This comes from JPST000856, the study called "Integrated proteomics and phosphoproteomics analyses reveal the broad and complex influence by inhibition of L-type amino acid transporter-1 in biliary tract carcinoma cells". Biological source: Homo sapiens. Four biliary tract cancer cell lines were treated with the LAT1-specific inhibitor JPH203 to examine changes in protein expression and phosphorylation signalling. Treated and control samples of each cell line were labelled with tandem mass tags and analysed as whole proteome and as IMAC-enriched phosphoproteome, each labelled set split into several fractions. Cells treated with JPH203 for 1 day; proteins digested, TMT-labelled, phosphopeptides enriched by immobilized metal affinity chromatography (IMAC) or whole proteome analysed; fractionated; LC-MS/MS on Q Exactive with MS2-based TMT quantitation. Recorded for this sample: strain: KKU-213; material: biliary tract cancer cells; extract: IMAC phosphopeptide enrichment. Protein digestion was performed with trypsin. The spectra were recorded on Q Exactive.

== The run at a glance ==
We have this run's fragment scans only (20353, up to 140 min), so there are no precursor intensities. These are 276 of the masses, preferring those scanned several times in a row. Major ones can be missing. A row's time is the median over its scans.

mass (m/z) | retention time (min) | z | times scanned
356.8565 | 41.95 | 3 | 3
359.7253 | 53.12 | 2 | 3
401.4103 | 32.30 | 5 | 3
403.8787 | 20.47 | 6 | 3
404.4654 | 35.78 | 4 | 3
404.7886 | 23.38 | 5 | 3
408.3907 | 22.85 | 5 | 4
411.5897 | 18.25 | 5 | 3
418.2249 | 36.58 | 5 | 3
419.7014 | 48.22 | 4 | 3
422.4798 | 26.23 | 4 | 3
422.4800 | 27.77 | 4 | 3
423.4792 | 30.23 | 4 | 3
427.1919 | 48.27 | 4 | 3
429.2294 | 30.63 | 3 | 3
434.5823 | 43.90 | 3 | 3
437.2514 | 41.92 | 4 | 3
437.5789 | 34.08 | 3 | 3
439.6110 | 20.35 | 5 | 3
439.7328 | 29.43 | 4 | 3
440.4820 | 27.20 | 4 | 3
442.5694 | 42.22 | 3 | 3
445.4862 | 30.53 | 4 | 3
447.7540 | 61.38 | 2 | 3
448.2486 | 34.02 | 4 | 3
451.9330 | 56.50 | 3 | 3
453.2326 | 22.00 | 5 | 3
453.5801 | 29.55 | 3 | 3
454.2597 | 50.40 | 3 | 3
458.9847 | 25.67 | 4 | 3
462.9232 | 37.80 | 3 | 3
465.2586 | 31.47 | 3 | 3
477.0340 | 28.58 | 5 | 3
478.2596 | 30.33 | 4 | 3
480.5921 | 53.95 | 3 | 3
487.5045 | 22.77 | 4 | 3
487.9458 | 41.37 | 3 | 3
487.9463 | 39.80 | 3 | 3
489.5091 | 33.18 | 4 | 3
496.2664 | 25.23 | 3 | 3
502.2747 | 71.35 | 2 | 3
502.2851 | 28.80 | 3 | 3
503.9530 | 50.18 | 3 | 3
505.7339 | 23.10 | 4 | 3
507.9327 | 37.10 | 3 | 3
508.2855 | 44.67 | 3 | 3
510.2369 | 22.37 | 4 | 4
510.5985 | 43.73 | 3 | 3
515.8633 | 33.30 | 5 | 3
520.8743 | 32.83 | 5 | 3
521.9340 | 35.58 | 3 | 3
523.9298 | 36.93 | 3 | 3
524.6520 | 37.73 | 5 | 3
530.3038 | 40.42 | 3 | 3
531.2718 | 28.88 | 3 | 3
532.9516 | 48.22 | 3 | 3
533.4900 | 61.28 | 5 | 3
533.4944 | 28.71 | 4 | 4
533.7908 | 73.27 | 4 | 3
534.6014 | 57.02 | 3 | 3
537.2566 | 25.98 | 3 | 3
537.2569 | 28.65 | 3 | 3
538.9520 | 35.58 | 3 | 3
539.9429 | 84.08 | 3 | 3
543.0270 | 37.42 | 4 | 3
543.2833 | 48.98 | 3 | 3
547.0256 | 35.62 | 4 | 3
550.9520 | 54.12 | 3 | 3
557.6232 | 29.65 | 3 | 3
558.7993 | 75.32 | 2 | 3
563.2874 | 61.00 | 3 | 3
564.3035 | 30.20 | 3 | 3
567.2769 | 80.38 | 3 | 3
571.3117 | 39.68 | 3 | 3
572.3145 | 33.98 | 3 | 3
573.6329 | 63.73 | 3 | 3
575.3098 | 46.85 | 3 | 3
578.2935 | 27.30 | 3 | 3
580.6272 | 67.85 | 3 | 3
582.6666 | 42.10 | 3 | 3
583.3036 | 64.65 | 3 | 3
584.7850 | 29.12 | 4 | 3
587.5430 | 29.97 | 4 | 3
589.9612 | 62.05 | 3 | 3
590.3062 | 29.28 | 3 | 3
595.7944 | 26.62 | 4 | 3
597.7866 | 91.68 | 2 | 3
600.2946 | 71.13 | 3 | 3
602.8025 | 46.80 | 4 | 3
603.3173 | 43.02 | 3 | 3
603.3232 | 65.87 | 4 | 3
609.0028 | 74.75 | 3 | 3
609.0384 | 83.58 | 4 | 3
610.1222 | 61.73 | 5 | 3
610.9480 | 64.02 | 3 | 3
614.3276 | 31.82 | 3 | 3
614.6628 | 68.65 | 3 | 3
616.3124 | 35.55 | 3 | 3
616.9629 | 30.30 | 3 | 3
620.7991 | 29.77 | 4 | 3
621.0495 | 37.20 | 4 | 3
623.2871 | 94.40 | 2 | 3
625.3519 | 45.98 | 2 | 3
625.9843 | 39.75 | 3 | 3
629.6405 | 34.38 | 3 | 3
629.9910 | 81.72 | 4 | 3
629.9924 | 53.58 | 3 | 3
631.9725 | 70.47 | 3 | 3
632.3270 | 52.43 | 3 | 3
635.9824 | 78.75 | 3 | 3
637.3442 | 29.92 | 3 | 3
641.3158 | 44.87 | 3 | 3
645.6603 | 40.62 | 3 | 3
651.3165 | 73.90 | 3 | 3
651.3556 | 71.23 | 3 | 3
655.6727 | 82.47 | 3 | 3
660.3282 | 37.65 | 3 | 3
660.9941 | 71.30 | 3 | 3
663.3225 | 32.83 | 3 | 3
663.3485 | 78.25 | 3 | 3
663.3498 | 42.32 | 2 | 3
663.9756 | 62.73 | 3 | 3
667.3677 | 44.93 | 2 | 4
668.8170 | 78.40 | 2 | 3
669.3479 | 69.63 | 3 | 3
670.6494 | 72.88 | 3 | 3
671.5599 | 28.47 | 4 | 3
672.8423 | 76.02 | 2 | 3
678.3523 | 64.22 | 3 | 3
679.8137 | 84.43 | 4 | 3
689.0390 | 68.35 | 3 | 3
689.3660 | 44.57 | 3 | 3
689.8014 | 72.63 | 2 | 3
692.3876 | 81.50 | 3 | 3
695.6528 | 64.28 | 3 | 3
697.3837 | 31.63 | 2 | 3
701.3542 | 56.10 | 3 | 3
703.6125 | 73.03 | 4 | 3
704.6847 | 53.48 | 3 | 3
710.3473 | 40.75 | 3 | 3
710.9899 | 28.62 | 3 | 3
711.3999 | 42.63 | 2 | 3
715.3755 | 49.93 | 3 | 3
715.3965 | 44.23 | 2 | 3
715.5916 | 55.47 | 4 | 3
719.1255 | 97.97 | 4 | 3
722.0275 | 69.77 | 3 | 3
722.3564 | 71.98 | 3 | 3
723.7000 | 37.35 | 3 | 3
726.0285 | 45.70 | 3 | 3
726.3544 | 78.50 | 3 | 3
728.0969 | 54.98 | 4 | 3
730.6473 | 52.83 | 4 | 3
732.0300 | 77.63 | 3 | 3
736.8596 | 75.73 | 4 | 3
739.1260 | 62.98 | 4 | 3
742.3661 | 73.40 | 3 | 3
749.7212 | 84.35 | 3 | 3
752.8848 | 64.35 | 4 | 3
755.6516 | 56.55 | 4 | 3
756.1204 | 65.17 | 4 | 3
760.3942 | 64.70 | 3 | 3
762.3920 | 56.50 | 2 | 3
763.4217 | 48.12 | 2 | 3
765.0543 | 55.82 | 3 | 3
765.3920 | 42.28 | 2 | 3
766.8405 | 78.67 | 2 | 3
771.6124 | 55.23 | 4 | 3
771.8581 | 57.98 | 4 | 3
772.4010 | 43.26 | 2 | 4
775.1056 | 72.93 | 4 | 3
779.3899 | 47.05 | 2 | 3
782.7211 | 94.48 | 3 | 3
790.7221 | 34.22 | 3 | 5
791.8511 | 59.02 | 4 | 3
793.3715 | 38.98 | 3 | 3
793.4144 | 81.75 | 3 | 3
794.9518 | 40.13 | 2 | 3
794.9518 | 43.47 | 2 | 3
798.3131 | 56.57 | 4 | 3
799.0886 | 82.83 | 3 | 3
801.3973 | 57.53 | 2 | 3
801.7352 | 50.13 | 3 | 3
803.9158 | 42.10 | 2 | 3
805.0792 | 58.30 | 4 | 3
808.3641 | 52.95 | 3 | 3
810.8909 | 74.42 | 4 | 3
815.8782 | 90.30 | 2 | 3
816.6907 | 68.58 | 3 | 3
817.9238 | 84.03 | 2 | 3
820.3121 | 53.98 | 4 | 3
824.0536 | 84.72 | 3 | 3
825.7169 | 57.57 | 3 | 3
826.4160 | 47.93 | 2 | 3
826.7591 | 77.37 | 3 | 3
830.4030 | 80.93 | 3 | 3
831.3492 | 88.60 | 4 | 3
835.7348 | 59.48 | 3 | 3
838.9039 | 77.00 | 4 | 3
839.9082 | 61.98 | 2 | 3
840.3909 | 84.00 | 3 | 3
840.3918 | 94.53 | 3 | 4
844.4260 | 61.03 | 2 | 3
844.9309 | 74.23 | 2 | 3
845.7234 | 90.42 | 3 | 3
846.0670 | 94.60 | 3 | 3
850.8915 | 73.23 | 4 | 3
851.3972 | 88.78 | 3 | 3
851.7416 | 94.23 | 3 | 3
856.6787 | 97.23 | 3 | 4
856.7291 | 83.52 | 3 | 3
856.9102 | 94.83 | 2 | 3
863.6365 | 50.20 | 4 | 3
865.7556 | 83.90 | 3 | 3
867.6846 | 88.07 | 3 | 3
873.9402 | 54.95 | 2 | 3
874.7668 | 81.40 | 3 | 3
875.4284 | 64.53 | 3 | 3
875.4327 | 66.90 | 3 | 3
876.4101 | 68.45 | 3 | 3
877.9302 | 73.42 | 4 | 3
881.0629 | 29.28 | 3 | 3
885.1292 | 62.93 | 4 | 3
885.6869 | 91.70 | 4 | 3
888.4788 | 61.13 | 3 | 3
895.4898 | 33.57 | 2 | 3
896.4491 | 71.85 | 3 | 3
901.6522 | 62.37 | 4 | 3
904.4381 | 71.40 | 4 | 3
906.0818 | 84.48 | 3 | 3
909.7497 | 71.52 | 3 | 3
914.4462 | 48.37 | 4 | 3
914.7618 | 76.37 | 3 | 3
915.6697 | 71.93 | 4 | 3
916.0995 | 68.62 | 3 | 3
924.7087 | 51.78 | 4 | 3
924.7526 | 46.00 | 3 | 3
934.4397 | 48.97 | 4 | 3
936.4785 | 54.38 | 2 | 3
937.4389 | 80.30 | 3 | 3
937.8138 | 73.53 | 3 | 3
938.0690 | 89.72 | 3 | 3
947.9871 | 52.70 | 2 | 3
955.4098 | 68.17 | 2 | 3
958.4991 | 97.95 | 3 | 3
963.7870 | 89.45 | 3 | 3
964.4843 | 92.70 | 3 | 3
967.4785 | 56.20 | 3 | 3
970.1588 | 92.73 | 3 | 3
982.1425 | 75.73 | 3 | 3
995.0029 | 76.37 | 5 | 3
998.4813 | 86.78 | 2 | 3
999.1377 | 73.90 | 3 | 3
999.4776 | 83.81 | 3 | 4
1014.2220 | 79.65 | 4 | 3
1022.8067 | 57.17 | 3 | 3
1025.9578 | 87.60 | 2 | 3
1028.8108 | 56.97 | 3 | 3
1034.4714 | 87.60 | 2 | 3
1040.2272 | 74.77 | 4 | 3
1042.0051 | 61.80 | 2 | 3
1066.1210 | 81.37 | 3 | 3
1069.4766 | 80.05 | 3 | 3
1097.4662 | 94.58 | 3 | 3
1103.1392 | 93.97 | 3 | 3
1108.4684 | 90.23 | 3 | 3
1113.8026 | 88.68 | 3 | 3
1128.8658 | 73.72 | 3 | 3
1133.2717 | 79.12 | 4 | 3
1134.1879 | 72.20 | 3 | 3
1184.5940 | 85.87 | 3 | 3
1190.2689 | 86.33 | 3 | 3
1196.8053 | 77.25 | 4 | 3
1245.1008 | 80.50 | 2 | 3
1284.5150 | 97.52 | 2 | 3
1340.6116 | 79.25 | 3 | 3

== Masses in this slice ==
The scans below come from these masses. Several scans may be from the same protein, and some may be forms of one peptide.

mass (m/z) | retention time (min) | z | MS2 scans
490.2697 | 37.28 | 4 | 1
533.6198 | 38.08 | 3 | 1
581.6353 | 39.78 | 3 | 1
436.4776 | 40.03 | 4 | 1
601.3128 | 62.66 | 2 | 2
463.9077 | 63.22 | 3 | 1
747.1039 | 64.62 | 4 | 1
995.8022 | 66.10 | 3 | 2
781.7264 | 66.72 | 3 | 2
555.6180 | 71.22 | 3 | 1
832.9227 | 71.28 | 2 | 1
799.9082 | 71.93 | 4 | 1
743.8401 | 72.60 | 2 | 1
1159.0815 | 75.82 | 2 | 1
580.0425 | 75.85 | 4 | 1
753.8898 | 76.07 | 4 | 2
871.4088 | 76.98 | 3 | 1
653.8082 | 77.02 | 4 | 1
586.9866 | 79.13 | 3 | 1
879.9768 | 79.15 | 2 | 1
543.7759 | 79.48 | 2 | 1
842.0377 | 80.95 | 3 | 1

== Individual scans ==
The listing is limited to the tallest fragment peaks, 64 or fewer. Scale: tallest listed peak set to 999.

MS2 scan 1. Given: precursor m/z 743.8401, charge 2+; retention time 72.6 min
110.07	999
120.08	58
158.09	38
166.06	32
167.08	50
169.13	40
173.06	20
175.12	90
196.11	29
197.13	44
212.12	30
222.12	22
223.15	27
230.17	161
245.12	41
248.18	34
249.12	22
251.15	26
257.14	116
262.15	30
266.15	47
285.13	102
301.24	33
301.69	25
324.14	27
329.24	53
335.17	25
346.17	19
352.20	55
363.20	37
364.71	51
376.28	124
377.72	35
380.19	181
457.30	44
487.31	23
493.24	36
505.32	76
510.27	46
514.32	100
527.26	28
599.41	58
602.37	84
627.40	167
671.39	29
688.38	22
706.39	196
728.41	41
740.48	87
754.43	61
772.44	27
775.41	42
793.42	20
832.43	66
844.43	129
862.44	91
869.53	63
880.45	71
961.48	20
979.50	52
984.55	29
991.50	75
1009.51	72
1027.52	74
First choice: [+42.0106]-SIHFSS[+79.9663]PVFTSR (low); else [+42.0106]-SIHFS[+79.9663]SPVFTSR (low)
The peaks do not settle the modification site.
Marked peaks for the leading candidate: 110.07 is imm. H, 120.08 is imm. F, 158.09 is y1-NH3, 169.13 is int PV-CO, 175.12 is y1, 197.13 is int PV, 223.15 is int IH-CO, 245.12 is y2-NH3, 249.12 is int FT, 251.15 is int IH, 257.14 is int HF-CO, 262.15 is y2, 285.13 is int HF, 346.17 is y3-NH3, 352.20 is a3, 363.20 is y3, 380.19 is b3, 493.24 is y4-NH3, 510.27 is y4, 527.26 is b4, 688.38 is y6-H2O, 706.39 is y6, 775.41 is y7-H3PO4, 862.44 is y8-H3PO4, 1009.51 is y9-H3PO4

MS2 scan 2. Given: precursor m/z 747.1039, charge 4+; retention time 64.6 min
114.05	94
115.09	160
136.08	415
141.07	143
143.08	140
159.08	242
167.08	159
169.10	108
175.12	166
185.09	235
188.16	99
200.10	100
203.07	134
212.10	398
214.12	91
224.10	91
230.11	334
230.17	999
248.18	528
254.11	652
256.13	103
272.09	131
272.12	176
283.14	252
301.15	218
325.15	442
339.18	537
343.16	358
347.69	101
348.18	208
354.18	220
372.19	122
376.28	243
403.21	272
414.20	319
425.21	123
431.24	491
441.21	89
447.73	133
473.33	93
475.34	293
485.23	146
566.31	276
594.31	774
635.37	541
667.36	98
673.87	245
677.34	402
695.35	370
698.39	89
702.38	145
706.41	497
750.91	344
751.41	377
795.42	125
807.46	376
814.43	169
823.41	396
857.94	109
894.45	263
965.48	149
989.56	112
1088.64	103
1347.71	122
First choice: [+229.1629]-GGSYTQAASSDSAQGSDVS[+79.9663]LTAC[+57.0215]K[+229.1629]V (medium); else [+229.1629]-GGSYTQAASSDSAQGS[+79.9663]DVSLTAC[+57.0215]K[+229.1629]V (very low); else [+229.1629]-GGSYTQAAS[+79.9663]SDSAQGSDVSLTAC[+57.0215]K[+229.1629]V (very low)
The peaks do not settle the modification site.
Marked peaks for the leading candidate: 136.08 is imm. Y, 212.10 is int AAS-H2O, 230.11 is int AAS, 230.17 is tag ion, 283.14 is int TQA-H2O, 301.15 is int TQA, 372.19 is int TQAA, 431.24 is b3, 475.34 is y2, 566.31 is a4, 594.31 is b4, 635.37 is y3, 667.36 is a5, 677.34 is b5-H2O, 695.35 is b5, 706.41 is y4, 795.42 is a6, 807.46 is y5, 823.41 is b6, 894.45 is b7, 965.48 is b8, 989.56 is y7-H3PO4, 1088.64 is y8-H3PO4, 1347.71 is y11-H3PO4

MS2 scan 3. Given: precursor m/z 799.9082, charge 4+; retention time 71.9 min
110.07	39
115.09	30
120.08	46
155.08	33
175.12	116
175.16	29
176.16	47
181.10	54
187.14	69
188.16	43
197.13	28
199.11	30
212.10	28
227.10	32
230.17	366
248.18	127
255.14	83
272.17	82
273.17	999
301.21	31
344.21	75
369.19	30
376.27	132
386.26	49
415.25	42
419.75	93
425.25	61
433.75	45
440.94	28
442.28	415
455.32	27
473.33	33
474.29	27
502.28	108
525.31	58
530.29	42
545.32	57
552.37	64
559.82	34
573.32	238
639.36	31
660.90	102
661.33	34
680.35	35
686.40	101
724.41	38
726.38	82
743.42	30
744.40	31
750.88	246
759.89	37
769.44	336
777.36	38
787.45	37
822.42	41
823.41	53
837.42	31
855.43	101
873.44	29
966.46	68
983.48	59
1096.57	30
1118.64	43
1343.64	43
First choice: [+229.1629]-ANSALT[+79.9663]PPK[+229.1629]PESGLTLQESNT[+79.9663]PGLR (fairly high)
Marked peaks: 175.12 is y1, 230.17 is tag ion, 301.21 is b1, 415.25 is b2, 425.25 is y4-NH3, 442.28 is y4, 474.29 is a3, 502.28 is b3, 525.31 is y5-H3PO4, 545.32 is a4, 552.37 is int PPK[+229.1629], 573.32 is b4, 639.36 is y6-H3PO4, 660.90 is b9-H3PO4++, 686.40 is b5, 726.38 is y7-H3PO4, 769.44 is b6-H3PO4, 855.43 is y8-H3PO4, 983.48 is y9-H3PO4, 1096.57 is y10-H3PO4

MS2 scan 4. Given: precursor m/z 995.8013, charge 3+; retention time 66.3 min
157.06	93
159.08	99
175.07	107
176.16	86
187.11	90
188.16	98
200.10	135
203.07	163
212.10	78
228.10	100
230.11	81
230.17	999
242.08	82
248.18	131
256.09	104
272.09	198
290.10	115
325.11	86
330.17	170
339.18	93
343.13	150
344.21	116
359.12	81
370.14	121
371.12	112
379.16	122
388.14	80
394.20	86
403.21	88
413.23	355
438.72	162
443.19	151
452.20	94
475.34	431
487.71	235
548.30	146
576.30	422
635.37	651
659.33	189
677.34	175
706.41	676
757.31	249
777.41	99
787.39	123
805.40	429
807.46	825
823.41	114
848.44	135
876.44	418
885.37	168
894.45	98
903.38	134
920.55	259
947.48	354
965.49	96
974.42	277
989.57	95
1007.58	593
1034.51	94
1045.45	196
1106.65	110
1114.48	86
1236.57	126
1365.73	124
First choice: [+229.1629]-GGS[+79.9663]YTQAASSDSAQGSDVSLTAC[+57.0215]K[+229.1629]V (high)
Marked peaks: 157.06 is int SS-H2O, 159.08 is int AS, 175.07 is int SS, 187.11 is int VS, 200.10 is int QA, 203.07 is int SD, 212.10 is int TQ-H2O, 230.11 is int TQ, 230.17 is tag ion, 272.09 is int SSD-H2O, 290.10 is int SSD, 344.21 is b2, 388.14 is int QGSD, 413.23 is b3-H3PO4, 475.34 is y2, 576.30 is b4-H3PO4, 635.37 is y3, 677.34 is b5-H3PO4, 706.41 is y4, 757.31 is b5-H2O, 805.40 is b6-H3PO4, 807.46 is y5, 876.44 is b7-H3PO4, 885.37 is b6-H2O, 903.38 is b6, 920.55 is y6, 947.48 is b8-H3PO4, 974.42 is b7, 989.57 is y7-H2O, 1007.58 is y7, 1034.51 is b9-H3PO4, 1045.45 is b8, 1106.65 is y8, 1114.48 is b9-H2O, 1236.57 is b11-H3PO4, 1365.73 is y11

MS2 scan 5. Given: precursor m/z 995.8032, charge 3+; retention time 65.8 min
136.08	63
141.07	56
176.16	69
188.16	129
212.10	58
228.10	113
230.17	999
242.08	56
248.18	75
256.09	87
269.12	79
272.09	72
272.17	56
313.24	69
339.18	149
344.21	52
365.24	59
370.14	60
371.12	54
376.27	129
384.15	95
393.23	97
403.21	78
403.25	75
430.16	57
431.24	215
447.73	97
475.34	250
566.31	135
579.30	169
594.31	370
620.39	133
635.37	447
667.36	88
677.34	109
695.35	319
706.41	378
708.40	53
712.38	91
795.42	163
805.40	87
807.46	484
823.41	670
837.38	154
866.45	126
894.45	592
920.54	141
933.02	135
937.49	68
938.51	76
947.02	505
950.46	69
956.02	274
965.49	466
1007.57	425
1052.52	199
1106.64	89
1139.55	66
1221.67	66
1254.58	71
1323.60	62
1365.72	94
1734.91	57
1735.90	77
Same precursor as scan 4. A modification may sit on another residue here, which would move the fragments between the two sites. Shared peaks include scan 4's y2, y3, y4, y5, y6, y7, y8 and y11.
First choice: [+229.1629]-GGSYTQAASSDS[+79.9663]AQGSDVSLTAC[+57.0215]K[+229.1629]V (fairly high); else [+229.1629]-GGSYTQAASSDSAQGS[+79.9663]DVSLTAC[+57.0215]K[+229.1629]V (very low)
The peaks do not settle the modification site.
Marked peaks for the leading candidate: 136.08 is imm. Y, 230.17 is tag ion, 344.21 is b2, 403.25 is a3, 431.24 is b3, 475.34 is y2, 566.31 is a4, 594.31 is b4, 635.37 is y3, 667.36 is a5, 677.34 is b5-H2O, 695.35 is b5, 706.41 is y4, 795.42 is a6, 805.40 is b6-H2O, 807.46 is y5, 823.41 is b6, 866.45 is a7, 894.45 is b7, 920.54 is y6, 937.49 is a8, 965.49 is b8, 1007.57 is y7, 1052.52 is b9, 1106.64 is y8, 1139.55 is b10, 1221.67 is y9, 1254.58 is b11, 1323.60 is b12-H3PO4, 1365.72 is y11

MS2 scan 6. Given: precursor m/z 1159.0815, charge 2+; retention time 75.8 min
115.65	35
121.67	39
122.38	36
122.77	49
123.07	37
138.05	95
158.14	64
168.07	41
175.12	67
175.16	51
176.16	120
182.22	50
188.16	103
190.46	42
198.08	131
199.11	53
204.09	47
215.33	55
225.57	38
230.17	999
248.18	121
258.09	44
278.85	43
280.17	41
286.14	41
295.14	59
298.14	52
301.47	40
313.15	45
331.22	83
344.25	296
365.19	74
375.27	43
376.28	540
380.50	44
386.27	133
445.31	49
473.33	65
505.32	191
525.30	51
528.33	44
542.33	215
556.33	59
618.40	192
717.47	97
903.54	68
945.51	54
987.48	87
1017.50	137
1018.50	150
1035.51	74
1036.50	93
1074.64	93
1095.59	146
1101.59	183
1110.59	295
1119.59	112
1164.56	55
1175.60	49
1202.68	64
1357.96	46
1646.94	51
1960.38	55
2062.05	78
First choice: [+229.1629]-RSS[+79.9663]WSSDEGIGEVLEK[+229.1629] (very low); else [+229.1629]-RSSWSS[+79.9663]DEGIGEVLEK[+229.1629] (very low); else [+229.1629]-RSSWS[+79.9663]SDEGIGEVLEK[+229.1629] (very low); else [+229.1629]-RS[+79.9663]SWSSDEGIGEVLEK[+229.1629] (very low)
The peaks do not settle the modification site.
Marked peaks for the leading candidate: 230.17 is tag ion, 286.14 is int GEV, 376.28 is y1, 386.27 is b1, 445.31 is a2, 505.32 is y2, 542.33 is b3-H3PO4, 618.40 is y3, 717.47 is y4, 903.54 is y6, 1017.50 is b7-H3PO4, 1018.50 is b7-H3PO4 isotope, 1202.68 is y9

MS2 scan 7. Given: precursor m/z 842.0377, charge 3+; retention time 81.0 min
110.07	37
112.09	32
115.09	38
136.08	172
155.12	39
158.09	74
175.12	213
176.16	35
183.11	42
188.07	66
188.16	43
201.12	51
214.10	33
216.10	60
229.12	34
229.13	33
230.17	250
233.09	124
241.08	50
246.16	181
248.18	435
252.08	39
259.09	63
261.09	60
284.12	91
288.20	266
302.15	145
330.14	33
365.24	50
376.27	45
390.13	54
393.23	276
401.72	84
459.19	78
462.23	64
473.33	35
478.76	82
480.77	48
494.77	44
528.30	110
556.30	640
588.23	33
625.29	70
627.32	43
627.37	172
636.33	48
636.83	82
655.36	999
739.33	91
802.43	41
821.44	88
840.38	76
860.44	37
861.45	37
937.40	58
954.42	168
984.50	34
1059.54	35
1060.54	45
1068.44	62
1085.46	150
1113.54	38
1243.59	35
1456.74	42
First choice: [+229.1629]-YYVPS[+79.9663]YEEVMNTNYSEAR (high)
Marked peaks: 112.09 is imm. R-NH3, 136.08 is imm. Y, 158.09 is y1-NH3, 175.12 is y1, 201.12 is int EV-CO, 216.10 is int NT, 229.12 is int EV, 229.13 is y2-NH3, 230.17 is tag ion, 241.08 is int EE-H2O, 246.16 is y2, 259.09 is int EE, 365.24 is a1, 393.23 is b1, 462.23 is y4, 528.30 is a2, 556.30 is b2, 625.29 is y5, 627.37 is a3, 655.36 is b3, 739.33 is y6, 821.44 is b5-H3PO4, 840.38 is y7, 937.40 is y8-NH3, 954.42 is y8, 984.50 is b6-H3PO4, 1068.44 is y9-NH3, 1085.46 is y9, 1113.54 is b7-H3PO4

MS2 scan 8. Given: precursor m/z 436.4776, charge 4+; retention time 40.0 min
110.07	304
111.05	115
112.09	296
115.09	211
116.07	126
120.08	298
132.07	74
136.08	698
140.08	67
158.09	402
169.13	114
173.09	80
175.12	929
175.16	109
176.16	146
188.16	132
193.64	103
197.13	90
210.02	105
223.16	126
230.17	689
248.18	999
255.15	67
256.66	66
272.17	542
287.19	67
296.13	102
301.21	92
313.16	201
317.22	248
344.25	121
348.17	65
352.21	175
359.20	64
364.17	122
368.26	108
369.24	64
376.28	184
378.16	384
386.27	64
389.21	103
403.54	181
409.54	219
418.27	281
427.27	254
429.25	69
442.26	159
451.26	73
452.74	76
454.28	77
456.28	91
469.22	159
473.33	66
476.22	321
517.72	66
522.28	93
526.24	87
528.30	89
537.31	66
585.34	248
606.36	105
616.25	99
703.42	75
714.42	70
First choice: [+229.1629]-RS[+79.9663]FSSQRPVVDR (low); else [+229.1629]-RSFS[+79.9663]SQRPVVDR (very low); else [+229.1629]-RSFSS[+79.9663]QRPVVDR (very low)
The peaks do not settle the modification site.
Marked peaks for the leading candidate: 112.09 is imm. R-NH3, 120.08 is imm. F, 158.09 is y1-NH3, 175.12 is y1, 193.64 is b1++, 230.17 is tag ion, 386.27 is b1, 389.21 is y3, 452.74 is b6-H3PO4++, 522.28 is y9++, 585.34 is y5

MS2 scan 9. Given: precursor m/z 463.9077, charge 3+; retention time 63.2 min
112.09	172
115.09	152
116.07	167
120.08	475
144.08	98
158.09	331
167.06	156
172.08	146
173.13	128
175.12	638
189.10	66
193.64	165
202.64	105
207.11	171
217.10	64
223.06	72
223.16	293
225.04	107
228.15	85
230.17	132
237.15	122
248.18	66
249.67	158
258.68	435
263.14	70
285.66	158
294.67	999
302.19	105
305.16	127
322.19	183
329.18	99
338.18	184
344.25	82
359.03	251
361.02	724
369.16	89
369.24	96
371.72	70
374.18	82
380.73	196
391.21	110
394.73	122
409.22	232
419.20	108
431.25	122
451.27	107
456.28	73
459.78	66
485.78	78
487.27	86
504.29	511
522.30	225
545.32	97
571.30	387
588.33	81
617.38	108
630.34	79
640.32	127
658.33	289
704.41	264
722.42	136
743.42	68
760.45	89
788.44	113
First choice: [+229.1629]-RSDSLLS[+79.9663]FR (high)
Marked peaks: 112.09 is imm. R-NH3, 120.08 is imm. F, 158.09 is y1-NH3, 175.12 is y1, 193.64 is b1++, 228.15 is b2-H2O++, 230.17 is tag ion, 237.15 is b2++, 285.66 is b3-H2O++, 294.67 is b3++, 305.16 is y2-NH3, 322.19 is y2, 329.18 is b4-H2O++, 338.18 is b4++, 391.21 is y3-H3PO4, 394.73 is b5++, 431.25 is p-H3PO4+++, 451.27 is b6++, 456.28 is b2-NH3, 485.78 is b7-H3PO4++, 504.29 is y4-H3PO4, 571.30 is b3-NH3, 588.33 is b3, 617.38 is y5-H3PO4, 658.33 is b4-NH3, 704.41 is y6-H3PO4, 760.45 is a5, 788.44 is b5

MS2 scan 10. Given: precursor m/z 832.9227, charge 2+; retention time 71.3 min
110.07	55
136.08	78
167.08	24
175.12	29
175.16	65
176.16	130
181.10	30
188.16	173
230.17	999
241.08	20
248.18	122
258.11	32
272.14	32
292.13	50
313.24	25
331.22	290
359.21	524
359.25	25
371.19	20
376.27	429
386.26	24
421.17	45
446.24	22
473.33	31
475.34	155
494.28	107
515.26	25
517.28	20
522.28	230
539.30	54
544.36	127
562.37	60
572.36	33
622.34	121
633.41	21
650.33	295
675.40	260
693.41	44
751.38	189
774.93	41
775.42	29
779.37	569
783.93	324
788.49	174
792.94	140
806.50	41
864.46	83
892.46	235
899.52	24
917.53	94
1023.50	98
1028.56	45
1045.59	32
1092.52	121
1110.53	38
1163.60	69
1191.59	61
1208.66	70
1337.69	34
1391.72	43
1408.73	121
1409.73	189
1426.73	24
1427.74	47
First choice: [+229.1629]-EYQELMS[+79.9663]VK[+229.1629] (high)
Marked peaks: 136.08 is imm. Y, 230.17 is tag ion, 258.11 is int QE, 292.13 is int YQ, 331.22 is a1, 359.21 is b1, 359.25 is y1-NH3, 371.19 is int QEL, 376.27 is y1, 421.17 is int YQE, 475.34 is y2, 494.28 is a2, 522.28 is b2, 544.36 is y3-H3PO4, 622.34 is a3, 650.33 is b3, 675.40 is y4-H3PO4, 751.38 is a4, 779.37 is b4, 783.93 is p-H3PO4++, 788.49 is y5-H3PO4, 864.46 is a5, 892.46 is b5, 917.53 is y6-H3PO4, 1023.50 is b6, 1045.59 is y7-H3PO4, 1092.52 is b7-H3PO4, 1191.59 is b8-H3PO4, 1208.66 is y8-H3PO4

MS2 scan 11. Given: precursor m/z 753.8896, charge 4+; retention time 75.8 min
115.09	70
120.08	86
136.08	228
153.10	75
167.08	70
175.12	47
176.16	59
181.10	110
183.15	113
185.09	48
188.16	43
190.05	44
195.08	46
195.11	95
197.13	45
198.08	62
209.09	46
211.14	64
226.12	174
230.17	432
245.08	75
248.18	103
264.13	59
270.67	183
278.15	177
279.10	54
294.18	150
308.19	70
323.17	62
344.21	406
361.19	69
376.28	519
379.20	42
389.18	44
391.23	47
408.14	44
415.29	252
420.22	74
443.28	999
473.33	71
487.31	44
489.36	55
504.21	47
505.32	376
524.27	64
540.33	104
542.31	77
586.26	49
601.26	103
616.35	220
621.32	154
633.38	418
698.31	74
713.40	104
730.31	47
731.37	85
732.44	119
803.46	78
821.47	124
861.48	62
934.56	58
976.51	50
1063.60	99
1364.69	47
First choice: [+229.1629]-NVPPPSIEPLT[+79.9663]PPPQYDEVQEK[+229.1629] (high)
Marked peaks: 136.08 is imm. Y, 167.08 is int PS-H2O, 183.15 is int PL-CO, 185.09 is int PS, 195.11 is int PP, 197.13 is int VP, 211.14 is int PL, 226.12 is int PQ, 230.17 is tag ion, 245.08 is int DE, 279.10 is int YD, 294.18 is int VPP, 308.19 is y3-H2O++, 323.17 is int PPQ, 344.21 is b1, 376.28 is y1, 379.20 is int PPPS, 389.18 is int PQY, 391.23 is int VPPP, 408.14 is int YDE, 415.29 is a2, 420.22 is int PPPQ, 443.28 is b2, 487.31 is y2-H2O, 504.21 is int PQYD, 505.32 is y2, 524.27 is int PPSIE, 540.33 is b3, 586.26 is int PLT[+79.9663]PP, 601.26 is int PPQYD, 616.35 is y3-NH3, 621.32 is int PPPSIE, 633.38 is y3, 698.31 is int PPPQYD, 730.31 is int PPQYDE, 731.37 is y10++, 732.44 is y4, 803.46 is b6-H2O, 821.47 is b6, 861.48 is y5, 934.56 is b7, 976.51 is y6, 1063.60 is b8, 1364.69 is y9

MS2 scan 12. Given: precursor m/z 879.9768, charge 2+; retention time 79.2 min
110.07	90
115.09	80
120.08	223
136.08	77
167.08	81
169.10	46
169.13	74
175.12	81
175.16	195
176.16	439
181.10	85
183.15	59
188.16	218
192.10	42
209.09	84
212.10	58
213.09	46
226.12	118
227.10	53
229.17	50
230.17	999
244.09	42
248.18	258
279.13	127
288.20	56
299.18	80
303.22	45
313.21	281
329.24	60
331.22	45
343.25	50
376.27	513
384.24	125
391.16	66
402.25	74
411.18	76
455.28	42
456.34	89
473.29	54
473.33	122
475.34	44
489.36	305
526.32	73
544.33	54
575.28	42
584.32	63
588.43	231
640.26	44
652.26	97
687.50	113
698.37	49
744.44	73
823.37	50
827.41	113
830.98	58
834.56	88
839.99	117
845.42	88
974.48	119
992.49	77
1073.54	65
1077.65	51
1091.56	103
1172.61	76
First choice: [+229.1629]-T[+79.9663]AAENEFVVLK[+229.1629] (high)
Marked peaks: 120.08 is imm. F, 230.17 is tag ion, 376.27 is y1, 384.24 is b2-H3PO4, 391.16 is int NEF, 411.18 is b1, 455.28 is b3-H3PO4, 489.36 is y2, 584.32 is b4-H3PO4, 588.43 is y3, 687.50 is y4, 698.37 is b5-H3PO4, 827.41 is b6-H3PO4, 830.98 is p-H3PO4++, 834.56 is y5, 974.48 is b7-H3PO4, 1073.54 is b8-H3PO4, 1077.65 is y7, 1172.61 is b9-H3PO4

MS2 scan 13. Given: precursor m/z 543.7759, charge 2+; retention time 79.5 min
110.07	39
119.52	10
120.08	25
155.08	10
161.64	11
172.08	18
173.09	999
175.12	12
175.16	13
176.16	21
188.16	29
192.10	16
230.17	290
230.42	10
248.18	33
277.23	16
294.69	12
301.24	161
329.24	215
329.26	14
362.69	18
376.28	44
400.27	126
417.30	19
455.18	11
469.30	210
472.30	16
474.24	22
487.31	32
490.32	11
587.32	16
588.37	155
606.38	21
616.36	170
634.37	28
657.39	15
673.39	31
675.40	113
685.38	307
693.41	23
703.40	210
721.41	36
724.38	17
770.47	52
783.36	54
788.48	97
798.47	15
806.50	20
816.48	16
First choice: [+229.1629]-VASFS[+79.9663]IPG (medium); else [+229.1629]-VAS[+79.9663]FSIPG (very low)
The peaks do not settle the modification site.
Marked peaks for the leading candidate: 120.08 is imm. F, 155.08 is y2-H2O, 173.09 is y2, 230.17 is tag ion, 301.24 is a1, 329.24 is b1, 400.27 is b2, 469.30 is b3-H2O, 487.31 is b3, 606.38 is a4, 616.36 is b4-H2O, 634.37 is b4, 703.40 is b5-H3PO4, 783.36 is b5-H2O, 816.48 is b6-H3PO4

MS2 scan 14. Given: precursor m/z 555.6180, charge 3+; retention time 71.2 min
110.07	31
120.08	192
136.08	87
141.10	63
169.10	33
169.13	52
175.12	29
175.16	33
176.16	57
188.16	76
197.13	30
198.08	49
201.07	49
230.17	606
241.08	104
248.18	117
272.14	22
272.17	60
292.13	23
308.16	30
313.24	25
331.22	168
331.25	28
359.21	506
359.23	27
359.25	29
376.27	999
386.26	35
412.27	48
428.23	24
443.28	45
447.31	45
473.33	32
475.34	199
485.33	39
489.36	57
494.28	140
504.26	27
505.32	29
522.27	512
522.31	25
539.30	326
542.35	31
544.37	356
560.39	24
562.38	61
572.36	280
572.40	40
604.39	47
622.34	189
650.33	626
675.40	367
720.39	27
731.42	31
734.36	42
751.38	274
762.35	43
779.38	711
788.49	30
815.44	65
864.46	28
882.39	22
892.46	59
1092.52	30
The same neutral mass as scan 10, at another charge and at about the same time. The peaks in common include that scan's b1, b2, b3, b4, b5, y1 and y2.
First choice: [+229.1629]-EYQELMS[+79.9663]VK[+229.1629] (high)
Marked peaks: 136.08 is imm. Y, 230.17 is tag ion, 292.13 is int YQ, 331.22 is a1, 359.21 is b1, 359.25 is y1-NH3, 376.27 is y1, 475.34 is y2, 494.28 is a2, 504.26 is b2-H2O, 522.27 is b2, 544.37 is y3-H3PO4, 622.34 is a3, 650.33 is b3, 675.40 is y4-H3PO4, 751.38 is a4, 762.35 is b4-NH3, 779.38 is b4, 788.49 is y5-H3PO4, 864.46 is a5, 892.46 is b5, 1092.52 is b7-H3PO4

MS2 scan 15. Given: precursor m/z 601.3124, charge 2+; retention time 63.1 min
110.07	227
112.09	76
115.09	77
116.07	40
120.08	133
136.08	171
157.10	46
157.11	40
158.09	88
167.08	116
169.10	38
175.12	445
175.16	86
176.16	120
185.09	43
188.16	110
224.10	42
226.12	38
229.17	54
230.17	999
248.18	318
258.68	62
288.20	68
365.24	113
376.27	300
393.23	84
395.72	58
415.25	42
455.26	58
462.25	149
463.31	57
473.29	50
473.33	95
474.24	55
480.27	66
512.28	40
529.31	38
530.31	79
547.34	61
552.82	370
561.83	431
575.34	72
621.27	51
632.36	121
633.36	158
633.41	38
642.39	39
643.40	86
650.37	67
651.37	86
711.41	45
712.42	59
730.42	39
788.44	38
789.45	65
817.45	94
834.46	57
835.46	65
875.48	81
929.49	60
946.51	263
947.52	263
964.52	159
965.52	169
First choice: [+229.1629]-YS[+79.9663]LGPSLR (high)
Marked peaks: 112.09 is imm. R-NH3, 136.08 is imm. Y, 157.11 is y1-H2O, 158.09 is y1-NH3, 175.12 is y1, 230.17 is tag ion, 288.20 is y2, 365.24 is a1, 393.23 is b1, 455.26 is y4-NH3, 462.25 is b2-H3PO4, 512.28 is y5-NH3, 529.31 is y5, 575.34 is b3-H3PO4, 632.36 is b4-H3PO4, 642.39 is y6, 711.41 is y7-H3PO4

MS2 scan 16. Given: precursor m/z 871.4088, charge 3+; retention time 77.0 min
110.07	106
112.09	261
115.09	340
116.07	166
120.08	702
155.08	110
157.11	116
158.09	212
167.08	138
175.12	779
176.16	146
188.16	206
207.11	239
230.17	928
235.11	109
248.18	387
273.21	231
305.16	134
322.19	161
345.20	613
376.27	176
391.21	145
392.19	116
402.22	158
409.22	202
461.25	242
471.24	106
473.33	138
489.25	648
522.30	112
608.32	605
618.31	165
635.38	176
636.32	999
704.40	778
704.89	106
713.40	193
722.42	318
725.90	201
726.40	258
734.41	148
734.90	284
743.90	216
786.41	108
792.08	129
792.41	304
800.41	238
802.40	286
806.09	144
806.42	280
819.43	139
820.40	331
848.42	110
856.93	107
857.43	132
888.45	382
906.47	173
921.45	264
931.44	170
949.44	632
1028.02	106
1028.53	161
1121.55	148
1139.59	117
First choice: [+229.1629]-DGSFPSEPGLRRS[+79.9663]DS[+79.9663]LLSFR (high)
Marked peaks: 112.09 is imm. R-NH3, 120.08 is imm. F, 155.08 is int PG, 157.11 is y1-H2O, 158.09 is y1-NH3, 175.12 is y1, 207.11 is int SF-CO, 230.17 is tag ion, 235.11 is int SF, 305.16 is y2-NH3, 322.19 is y2, 345.20 is b1, 391.21 is y3-H2O, 392.19 is y3-NH3, 402.22 is b2, 409.22 is y3, 461.25 is a3, 471.24 is b3-H2O, 489.25 is b3, 522.30 is y4, 608.32 is a4, 618.31 is b4-H2O, 635.38 is y5, 636.32 is b4, 704.40 is y6-H3PO4, 819.43 is y7-H3PO4, 820.40 is b6, 856.93 is b14-H3PO4++, 857.43 is b14-H3PO4++ isotope, 921.45 is a7, 931.44 is b7-H2O, 949.44 is b7

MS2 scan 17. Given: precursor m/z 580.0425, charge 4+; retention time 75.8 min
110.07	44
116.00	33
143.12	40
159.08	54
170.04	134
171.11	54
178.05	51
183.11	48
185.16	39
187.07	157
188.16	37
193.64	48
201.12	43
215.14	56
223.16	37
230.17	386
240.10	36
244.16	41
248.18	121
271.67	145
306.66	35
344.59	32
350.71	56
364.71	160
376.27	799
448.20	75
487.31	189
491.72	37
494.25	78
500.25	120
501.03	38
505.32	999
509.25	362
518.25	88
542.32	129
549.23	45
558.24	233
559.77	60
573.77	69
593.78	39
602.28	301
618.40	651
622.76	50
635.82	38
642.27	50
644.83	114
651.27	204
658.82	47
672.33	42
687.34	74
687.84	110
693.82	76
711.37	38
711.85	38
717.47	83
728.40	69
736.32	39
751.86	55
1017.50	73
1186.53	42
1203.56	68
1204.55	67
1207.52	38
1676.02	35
First choice: [+229.1629]-RSS[+79.9663]WSSDEGIGEVLEK[+229.1629] (medium); else [+229.1629]-RS[+79.9663]SWSSDEGIGEVLEK[+229.1629] (very low)
The peaks do not settle the modification site.
Marked peaks for the leading candidate: 143.12 is int GI-CO, 159.08 is int EG-CO, 171.11 is int GI, 187.07 is int EG, 193.64 is b1++, 230.17 is tag ion, 244.16 is y2-H2O++, 271.67 is b3-H3PO4++, 364.71 is b4-H3PO4++, 376.27 is y1, 448.20 is b5-H2O++, 487.31 is y2-H2O, 491.72 is b6-H2O++, 505.32 is y2, 509.25 is b7-H3PO4++, 542.32 is b3-H3PO4, 549.23 is b7-H2O++, 558.24 is b7++, 573.77 is b8-H3PO4++, 602.28 is b9-H3PO4++, 618.40 is y3, 622.76 is b8++, 642.27 is b9-H2O++, 651.27 is b9++, 658.82 is b10-H3PO4++, 687.34 is b11-H3PO4++, 687.84 is b11-H3PO4++ isotope, 717.47 is y4, 728.40 is b4-H3PO4, 736.32 is b11++, 751.86 is b12-H3PO4++, 1017.50 is b7-H3PO4, 1203.56 is b9-H3PO4

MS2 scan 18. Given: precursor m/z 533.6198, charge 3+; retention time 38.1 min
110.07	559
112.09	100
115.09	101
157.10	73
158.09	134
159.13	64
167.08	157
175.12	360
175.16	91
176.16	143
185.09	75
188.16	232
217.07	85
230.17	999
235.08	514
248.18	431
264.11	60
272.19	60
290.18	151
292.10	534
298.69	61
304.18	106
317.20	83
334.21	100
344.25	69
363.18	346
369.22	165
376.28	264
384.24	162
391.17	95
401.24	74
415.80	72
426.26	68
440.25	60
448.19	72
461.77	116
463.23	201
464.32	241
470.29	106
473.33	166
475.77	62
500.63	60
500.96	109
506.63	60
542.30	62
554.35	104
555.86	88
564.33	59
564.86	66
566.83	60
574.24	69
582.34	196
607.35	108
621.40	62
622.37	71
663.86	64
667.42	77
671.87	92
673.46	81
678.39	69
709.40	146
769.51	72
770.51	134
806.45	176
First choice: [+229.1629]-RTHAPSALS[+79.9663]PPR (high)
Marked peaks: 110.07 is imm. H, 112.09 is imm. R-NH3, 158.09 is y1-NH3, 175.12 is y1, 230.17 is tag ion, 304.18 is b3-NH3++, 369.22 is y3, 440.25 is b6++, 470.29 is b2-NH3, 475.77 is b7++, 500.96 is p-H3PO4+++, 566.83 is b9-H3PO4++, 607.35 is b3-NH3, 622.37 is y6-H3PO4, 678.39 is b4-NH3, 709.40 is y7-H3PO4, 806.45 is y8-H3PO4

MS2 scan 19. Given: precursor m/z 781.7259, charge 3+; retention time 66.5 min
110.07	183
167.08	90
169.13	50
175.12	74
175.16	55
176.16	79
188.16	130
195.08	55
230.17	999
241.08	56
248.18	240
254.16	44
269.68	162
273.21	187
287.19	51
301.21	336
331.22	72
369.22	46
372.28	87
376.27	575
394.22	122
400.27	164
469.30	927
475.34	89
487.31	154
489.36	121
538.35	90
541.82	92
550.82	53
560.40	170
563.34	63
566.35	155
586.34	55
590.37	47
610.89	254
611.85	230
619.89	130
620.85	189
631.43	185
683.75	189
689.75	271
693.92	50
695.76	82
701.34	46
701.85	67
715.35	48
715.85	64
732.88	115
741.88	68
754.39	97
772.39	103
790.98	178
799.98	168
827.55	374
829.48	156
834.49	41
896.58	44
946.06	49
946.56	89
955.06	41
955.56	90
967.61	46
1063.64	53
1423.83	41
First choice: [+229.1629]-AVS[+79.9663]PPPS[+79.9663]PRAS[+79.9663]PVAALK[+229.1629] (fairly high)
Marked peaks: 230.17 is tag ion, 273.21 is a1, 301.21 is b1, 372.28 is a2, 376.27 is y1, 400.27 is b2, 469.30 is b3-H3PO4, 489.36 is y2, 560.40 is y3, 566.35 is b4-H3PO4, 610.89 is y10-H3PO4++, 631.43 is y4, 827.55 is y6, 896.58 is y7-H3PO4, 967.61 is y8-H3PO4

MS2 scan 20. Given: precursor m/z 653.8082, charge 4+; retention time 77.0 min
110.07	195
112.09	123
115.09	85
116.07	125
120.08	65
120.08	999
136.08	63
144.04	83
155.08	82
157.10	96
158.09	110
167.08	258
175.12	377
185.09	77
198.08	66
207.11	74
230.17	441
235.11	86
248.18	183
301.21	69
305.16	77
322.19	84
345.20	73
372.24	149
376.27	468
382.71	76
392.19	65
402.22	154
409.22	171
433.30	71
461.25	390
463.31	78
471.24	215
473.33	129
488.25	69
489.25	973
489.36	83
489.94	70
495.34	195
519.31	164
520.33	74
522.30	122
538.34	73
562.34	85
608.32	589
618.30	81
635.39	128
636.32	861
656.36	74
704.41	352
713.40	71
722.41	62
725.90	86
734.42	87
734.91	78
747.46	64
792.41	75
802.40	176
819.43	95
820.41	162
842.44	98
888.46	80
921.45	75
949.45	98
Same neutral mass as scan 16, at another charge and at about the same time. Shared peaks include that scan's b4, b6, b7, y1, y2, y3, y4 and y5.
First choice: [+229.1629]-DGSFPSEPGLRRS[+79.9663]DS[+79.9663]LLSFR (fairly high); else [+229.1629]-DGSFPS[+79.9663]EPGLRRSDS[+79.9663]LLSFR (very low)
The peaks do not settle the modification site.
Marked peaks for the leading candidate: 112.09 is imm. R-NH3, 120.08 is imm. F, 155.08 is int PG, 157.10 is int PS-CO, 158.09 is y1-NH3, 167.08 is int PS-H2O, 175.12 is y1, 185.09 is int PS, 207.11 is int SF-CO, 230.17 is tag ion, 235.11 is int SF, 305.16 is y2-NH3, 322.19 is y2, 345.20 is b1, 392.19 is y3-NH3, 402.22 is b2, 409.22 is y3, 461.25 is a3, 471.24 is b3-H2O, 489.25 is b3, 522.30 is y4, 608.32 is a4, 618.30 is b4-H2O, 635.39 is y5, 636.32 is b4, 704.41 is y6-H3PO4, 792.41 is a6, 819.43 is y7-H3PO4, 820.41 is b6, 921.45 is a7, 949.45 is b7

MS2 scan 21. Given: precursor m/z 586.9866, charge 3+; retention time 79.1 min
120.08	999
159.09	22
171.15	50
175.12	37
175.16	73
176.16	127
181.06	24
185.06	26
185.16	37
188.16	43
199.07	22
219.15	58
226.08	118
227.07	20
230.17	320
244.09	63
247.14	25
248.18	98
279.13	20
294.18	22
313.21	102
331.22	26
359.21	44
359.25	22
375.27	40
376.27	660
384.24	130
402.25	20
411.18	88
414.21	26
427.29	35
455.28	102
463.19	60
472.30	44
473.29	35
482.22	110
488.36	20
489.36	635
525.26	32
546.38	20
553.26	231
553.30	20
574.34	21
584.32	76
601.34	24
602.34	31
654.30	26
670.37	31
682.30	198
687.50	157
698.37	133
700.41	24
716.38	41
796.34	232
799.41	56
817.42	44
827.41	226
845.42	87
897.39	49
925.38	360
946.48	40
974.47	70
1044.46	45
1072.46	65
The same neutral mass as scan 12, at another charge and at about the same time. The peaks in common include scan 12's b1, y1, y2 and y4.
First choice: [+229.1629]-T[+79.9663]AAENEFVVLK[+229.1629] (high)
Marked peaks: 120.08 is imm. F, 219.15 is int FV-CO, 226.08 is int EN-H2O, 230.17 is tag ion, 244.09 is int EN, 247.14 is int FV, 359.25 is y1-NH3, 376.27 is y1, 384.24 is b2-H3PO4, 411.18 is b1, 455.28 is b3-H3PO4, 482.22 is b2, 489.36 is y2, 525.26 is a3, 553.26 is b3, 584.32 is b4-H3PO4, 654.30 is a4, 682.30 is b4, 687.50 is y4, 698.37 is b5-H3PO4, 796.34 is b5, 827.41 is b6-H3PO4, 897.39 is a6, 925.38 is b6, 974.47 is b7-H3PO4, 1044.46 is a7, 1072.46 is b7

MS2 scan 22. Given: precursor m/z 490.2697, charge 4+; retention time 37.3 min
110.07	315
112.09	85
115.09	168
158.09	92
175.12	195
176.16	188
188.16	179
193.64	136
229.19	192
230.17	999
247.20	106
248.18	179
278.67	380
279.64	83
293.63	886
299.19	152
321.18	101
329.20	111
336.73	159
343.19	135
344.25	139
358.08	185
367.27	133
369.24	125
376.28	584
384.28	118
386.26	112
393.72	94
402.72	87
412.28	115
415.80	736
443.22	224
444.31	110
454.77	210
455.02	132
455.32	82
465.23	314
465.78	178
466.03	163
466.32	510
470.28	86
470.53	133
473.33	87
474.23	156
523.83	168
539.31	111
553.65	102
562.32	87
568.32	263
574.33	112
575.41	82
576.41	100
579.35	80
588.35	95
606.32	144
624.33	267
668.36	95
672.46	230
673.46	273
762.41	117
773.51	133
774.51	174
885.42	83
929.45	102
First choice: [+229.1629]-RTS[+79.9663]EEDTPK[+229.1629]K[+229.1629] (fairly high); else [+229.1629]-RT[+79.9663]SEEDTPK[+229.1629]K[+229.1629] (very low)
The peaks do not settle the modification site.
Marked peaks for the leading candidate: 112.09 is imm. R-NH3, 193.64 is b1++, 230.17 is tag ion, 278.67 is b3-H3PO4++, 343.19 is b4-H3PO4++, 367.27 is y2++, 376.28 is y1, 415.80 is y3++, 465.23 is b6-H3PO4++, 465.78 is p-H3PO4++++, 466.03 is p-H3PO4++++ isotope, 466.32 is y4++, 523.83 is y5++, 579.35 is y6-H2O++, 588.35 is y6++, 929.45 is b6-H3PO4

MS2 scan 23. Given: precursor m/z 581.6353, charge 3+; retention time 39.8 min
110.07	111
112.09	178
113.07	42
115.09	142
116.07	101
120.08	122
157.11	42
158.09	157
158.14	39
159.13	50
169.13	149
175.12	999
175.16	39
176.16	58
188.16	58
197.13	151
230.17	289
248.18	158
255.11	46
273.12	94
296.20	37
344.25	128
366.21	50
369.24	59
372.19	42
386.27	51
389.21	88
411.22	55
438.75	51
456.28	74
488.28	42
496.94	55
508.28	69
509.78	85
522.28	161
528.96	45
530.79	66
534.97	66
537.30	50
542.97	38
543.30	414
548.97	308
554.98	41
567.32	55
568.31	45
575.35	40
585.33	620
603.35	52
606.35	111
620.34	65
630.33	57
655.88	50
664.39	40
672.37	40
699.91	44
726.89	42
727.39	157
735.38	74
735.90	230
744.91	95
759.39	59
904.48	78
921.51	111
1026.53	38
First choice: [+229.1629]-RS[+79.9663]FSSQRPVVDR (medium); else [+229.1629]-RSFS[+79.9663]SQRPVVDR (very low); else [+229.1629]-RSFSS[+79.9663]QRPVVDR (very low)
The peaks do not settle the modification site.
Marked peaks for the leading candidate: 112.09 is imm. R-NH3, 120.08 is imm. F, 157.11 is y1-H2O, 158.09 is y1-NH3, 169.13 is int PV-CO, 175.12 is y1, 197.13 is int PV, 230.17 is tag ion, 273.12 is y2-NH3, 296.20 is int PVV, 372.19 is y3-NH3, 386.27 is b1, 389.21 is y3, 411.22 is int PVVD, 488.28 is y4, 522.28 is y9++, 530.79 is b7-H3PO4++, 548.97 is p-H3PO4+++, 567.32 is y5-H2O, 568.31 is y5-NH3, 585.33 is y5, 630.33 is y11-H3PO4++, 735.90 is b11-H3PO4++, 904.48 is b6-H3PO4, 1026.53 is y9-NH3

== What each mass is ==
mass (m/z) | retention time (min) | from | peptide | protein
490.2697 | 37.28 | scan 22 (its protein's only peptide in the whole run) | [+229.1629]-RTS[+79.9663]EEDTPK[+229.1629]K[+229.1629] (site uncertain) | ING5 (rests on one peptide)
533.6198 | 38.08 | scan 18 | [+229.1629]-RTHAPSALS[+79.9663]PPR | TNRC18
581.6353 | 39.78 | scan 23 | [+229.1629]-RS[+79.9663]FSSQRPVVDR (site uncertain) | PRRC2B
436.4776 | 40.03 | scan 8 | [+229.1629]-RS[+79.9663]FSSQRPVVDR (site uncertain) | PRRC2B
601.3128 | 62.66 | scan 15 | [+229.1629]-YS[+79.9663]LGPSLR | ITPR3
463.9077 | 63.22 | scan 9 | [+229.1629]-RSDSLLS[+79.9663]FR | CDC42EP1
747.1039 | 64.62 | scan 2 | [+229.1629]-GGSYTQAASSDSAQGSDVS[+79.9663]LTAC[+57.0215]K[+229.1629]V (site uncertain) | HLA-A
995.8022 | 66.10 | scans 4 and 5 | [+229.1629]-GGS[+79.9663]YTQAASSDSAQGSDVSLTAC[+57.0215]K[+229.1629]V | HLA-A
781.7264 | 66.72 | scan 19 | [+229.1629]-AVS[+79.9663]PPPS[+79.9663]PRAS[+79.9663]PVAALK[+229.1629] | TNRC18
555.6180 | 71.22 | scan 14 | [+229.1629]-EYQELMS[+79.9663]VK[+229.1629] | KRT7 (or a close relative)
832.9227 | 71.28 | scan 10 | [+229.1629]-EYQELMS[+79.9663]VK[+229.1629] | KRT7 (or a close relative)
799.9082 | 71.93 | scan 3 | [+229.1629]-ANSALT[+79.9663]PPK[+229.1629]PESGLTLQESNT[+79.9663]PGLR | SARG
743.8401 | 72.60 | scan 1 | [+42.0106]-SIHFSS[+79.9663]PVFTSR (site uncertain) | KRT7 (or a close relative)
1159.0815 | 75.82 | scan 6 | [+229.1629]-RSS[+79.9663]WSSDEGIGEVLEK[+229.1629] (site uncertain) | TMEM94
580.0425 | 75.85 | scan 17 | [+229.1629]-RSS[+79.9663]WSSDEGIGEVLEK[+229.1629] (site uncertain) | TMEM94
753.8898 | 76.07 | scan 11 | [+229.1629]-NVPPPSIEPLT[+79.9663]PPPQYDEVQEK[+229.1629] | TMEM51
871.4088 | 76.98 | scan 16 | [+229.1629]-DGSFPSEPGLRRS[+79.9663]DS[+79.9663]LLSFR | CDC42EP1
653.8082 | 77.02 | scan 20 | [+229.1629]-DGSFPSEPGLRRS[+79.9663]DS[+79.9663]LLSFR (site uncertain) | CDC42EP1
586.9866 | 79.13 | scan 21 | [+229.1629]-T[+79.9663]AAENEFVVLK[+229.1629] | KRT7 (or a close relative)
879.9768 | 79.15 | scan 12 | [+229.1629]-T[+79.9663]AAENEFVVLK[+229.1629] | KRT7 (or a close relative)
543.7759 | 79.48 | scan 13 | [+229.1629]-VASFS[+79.9663]IPG (site uncertain) | ITPR3
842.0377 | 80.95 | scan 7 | [+229.1629]-YYVPS[+79.9663]YEEVMNTNYSEAR | TMEM51

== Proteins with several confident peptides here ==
- Scans 1, 10, 12, 14 and 21: 3 peptides of Keratin, type II cytoskeletal 7 (KRT7, P08729). These scans cover residues 2-13, 188-198 and 374-382 of its 469 residues. 2 of the peptides could also come from a close relative.
- Scans 7 and 11: 2 peptides of Transmembrane protein 51 (TMEM51, Q9NW97). These scans cover residues 129-146 and 224-245 of its 253 residues.
- Scans 9, 16 and 20: 2 peptides of Cdc42 effector protein 1 (CDC42EP1, Q00587). These scans cover residues 178-197 of its 391 residues.
- Scans 13 and 15: 2 peptides of Inositol 1,4,5-trisphosphate-gated calcium channel ITPR3 (ITPR3, Q14573). These scans cover residues 1830-1837 and 1842-1849 of its 2671 residues.
- Scans 18 and 19: 2 peptides of Trinucleotide repeat-containing gene 18 protein (TNRC18, O15417). These scans cover residues 989-1005 and 1532-1543 of its 2968 residues.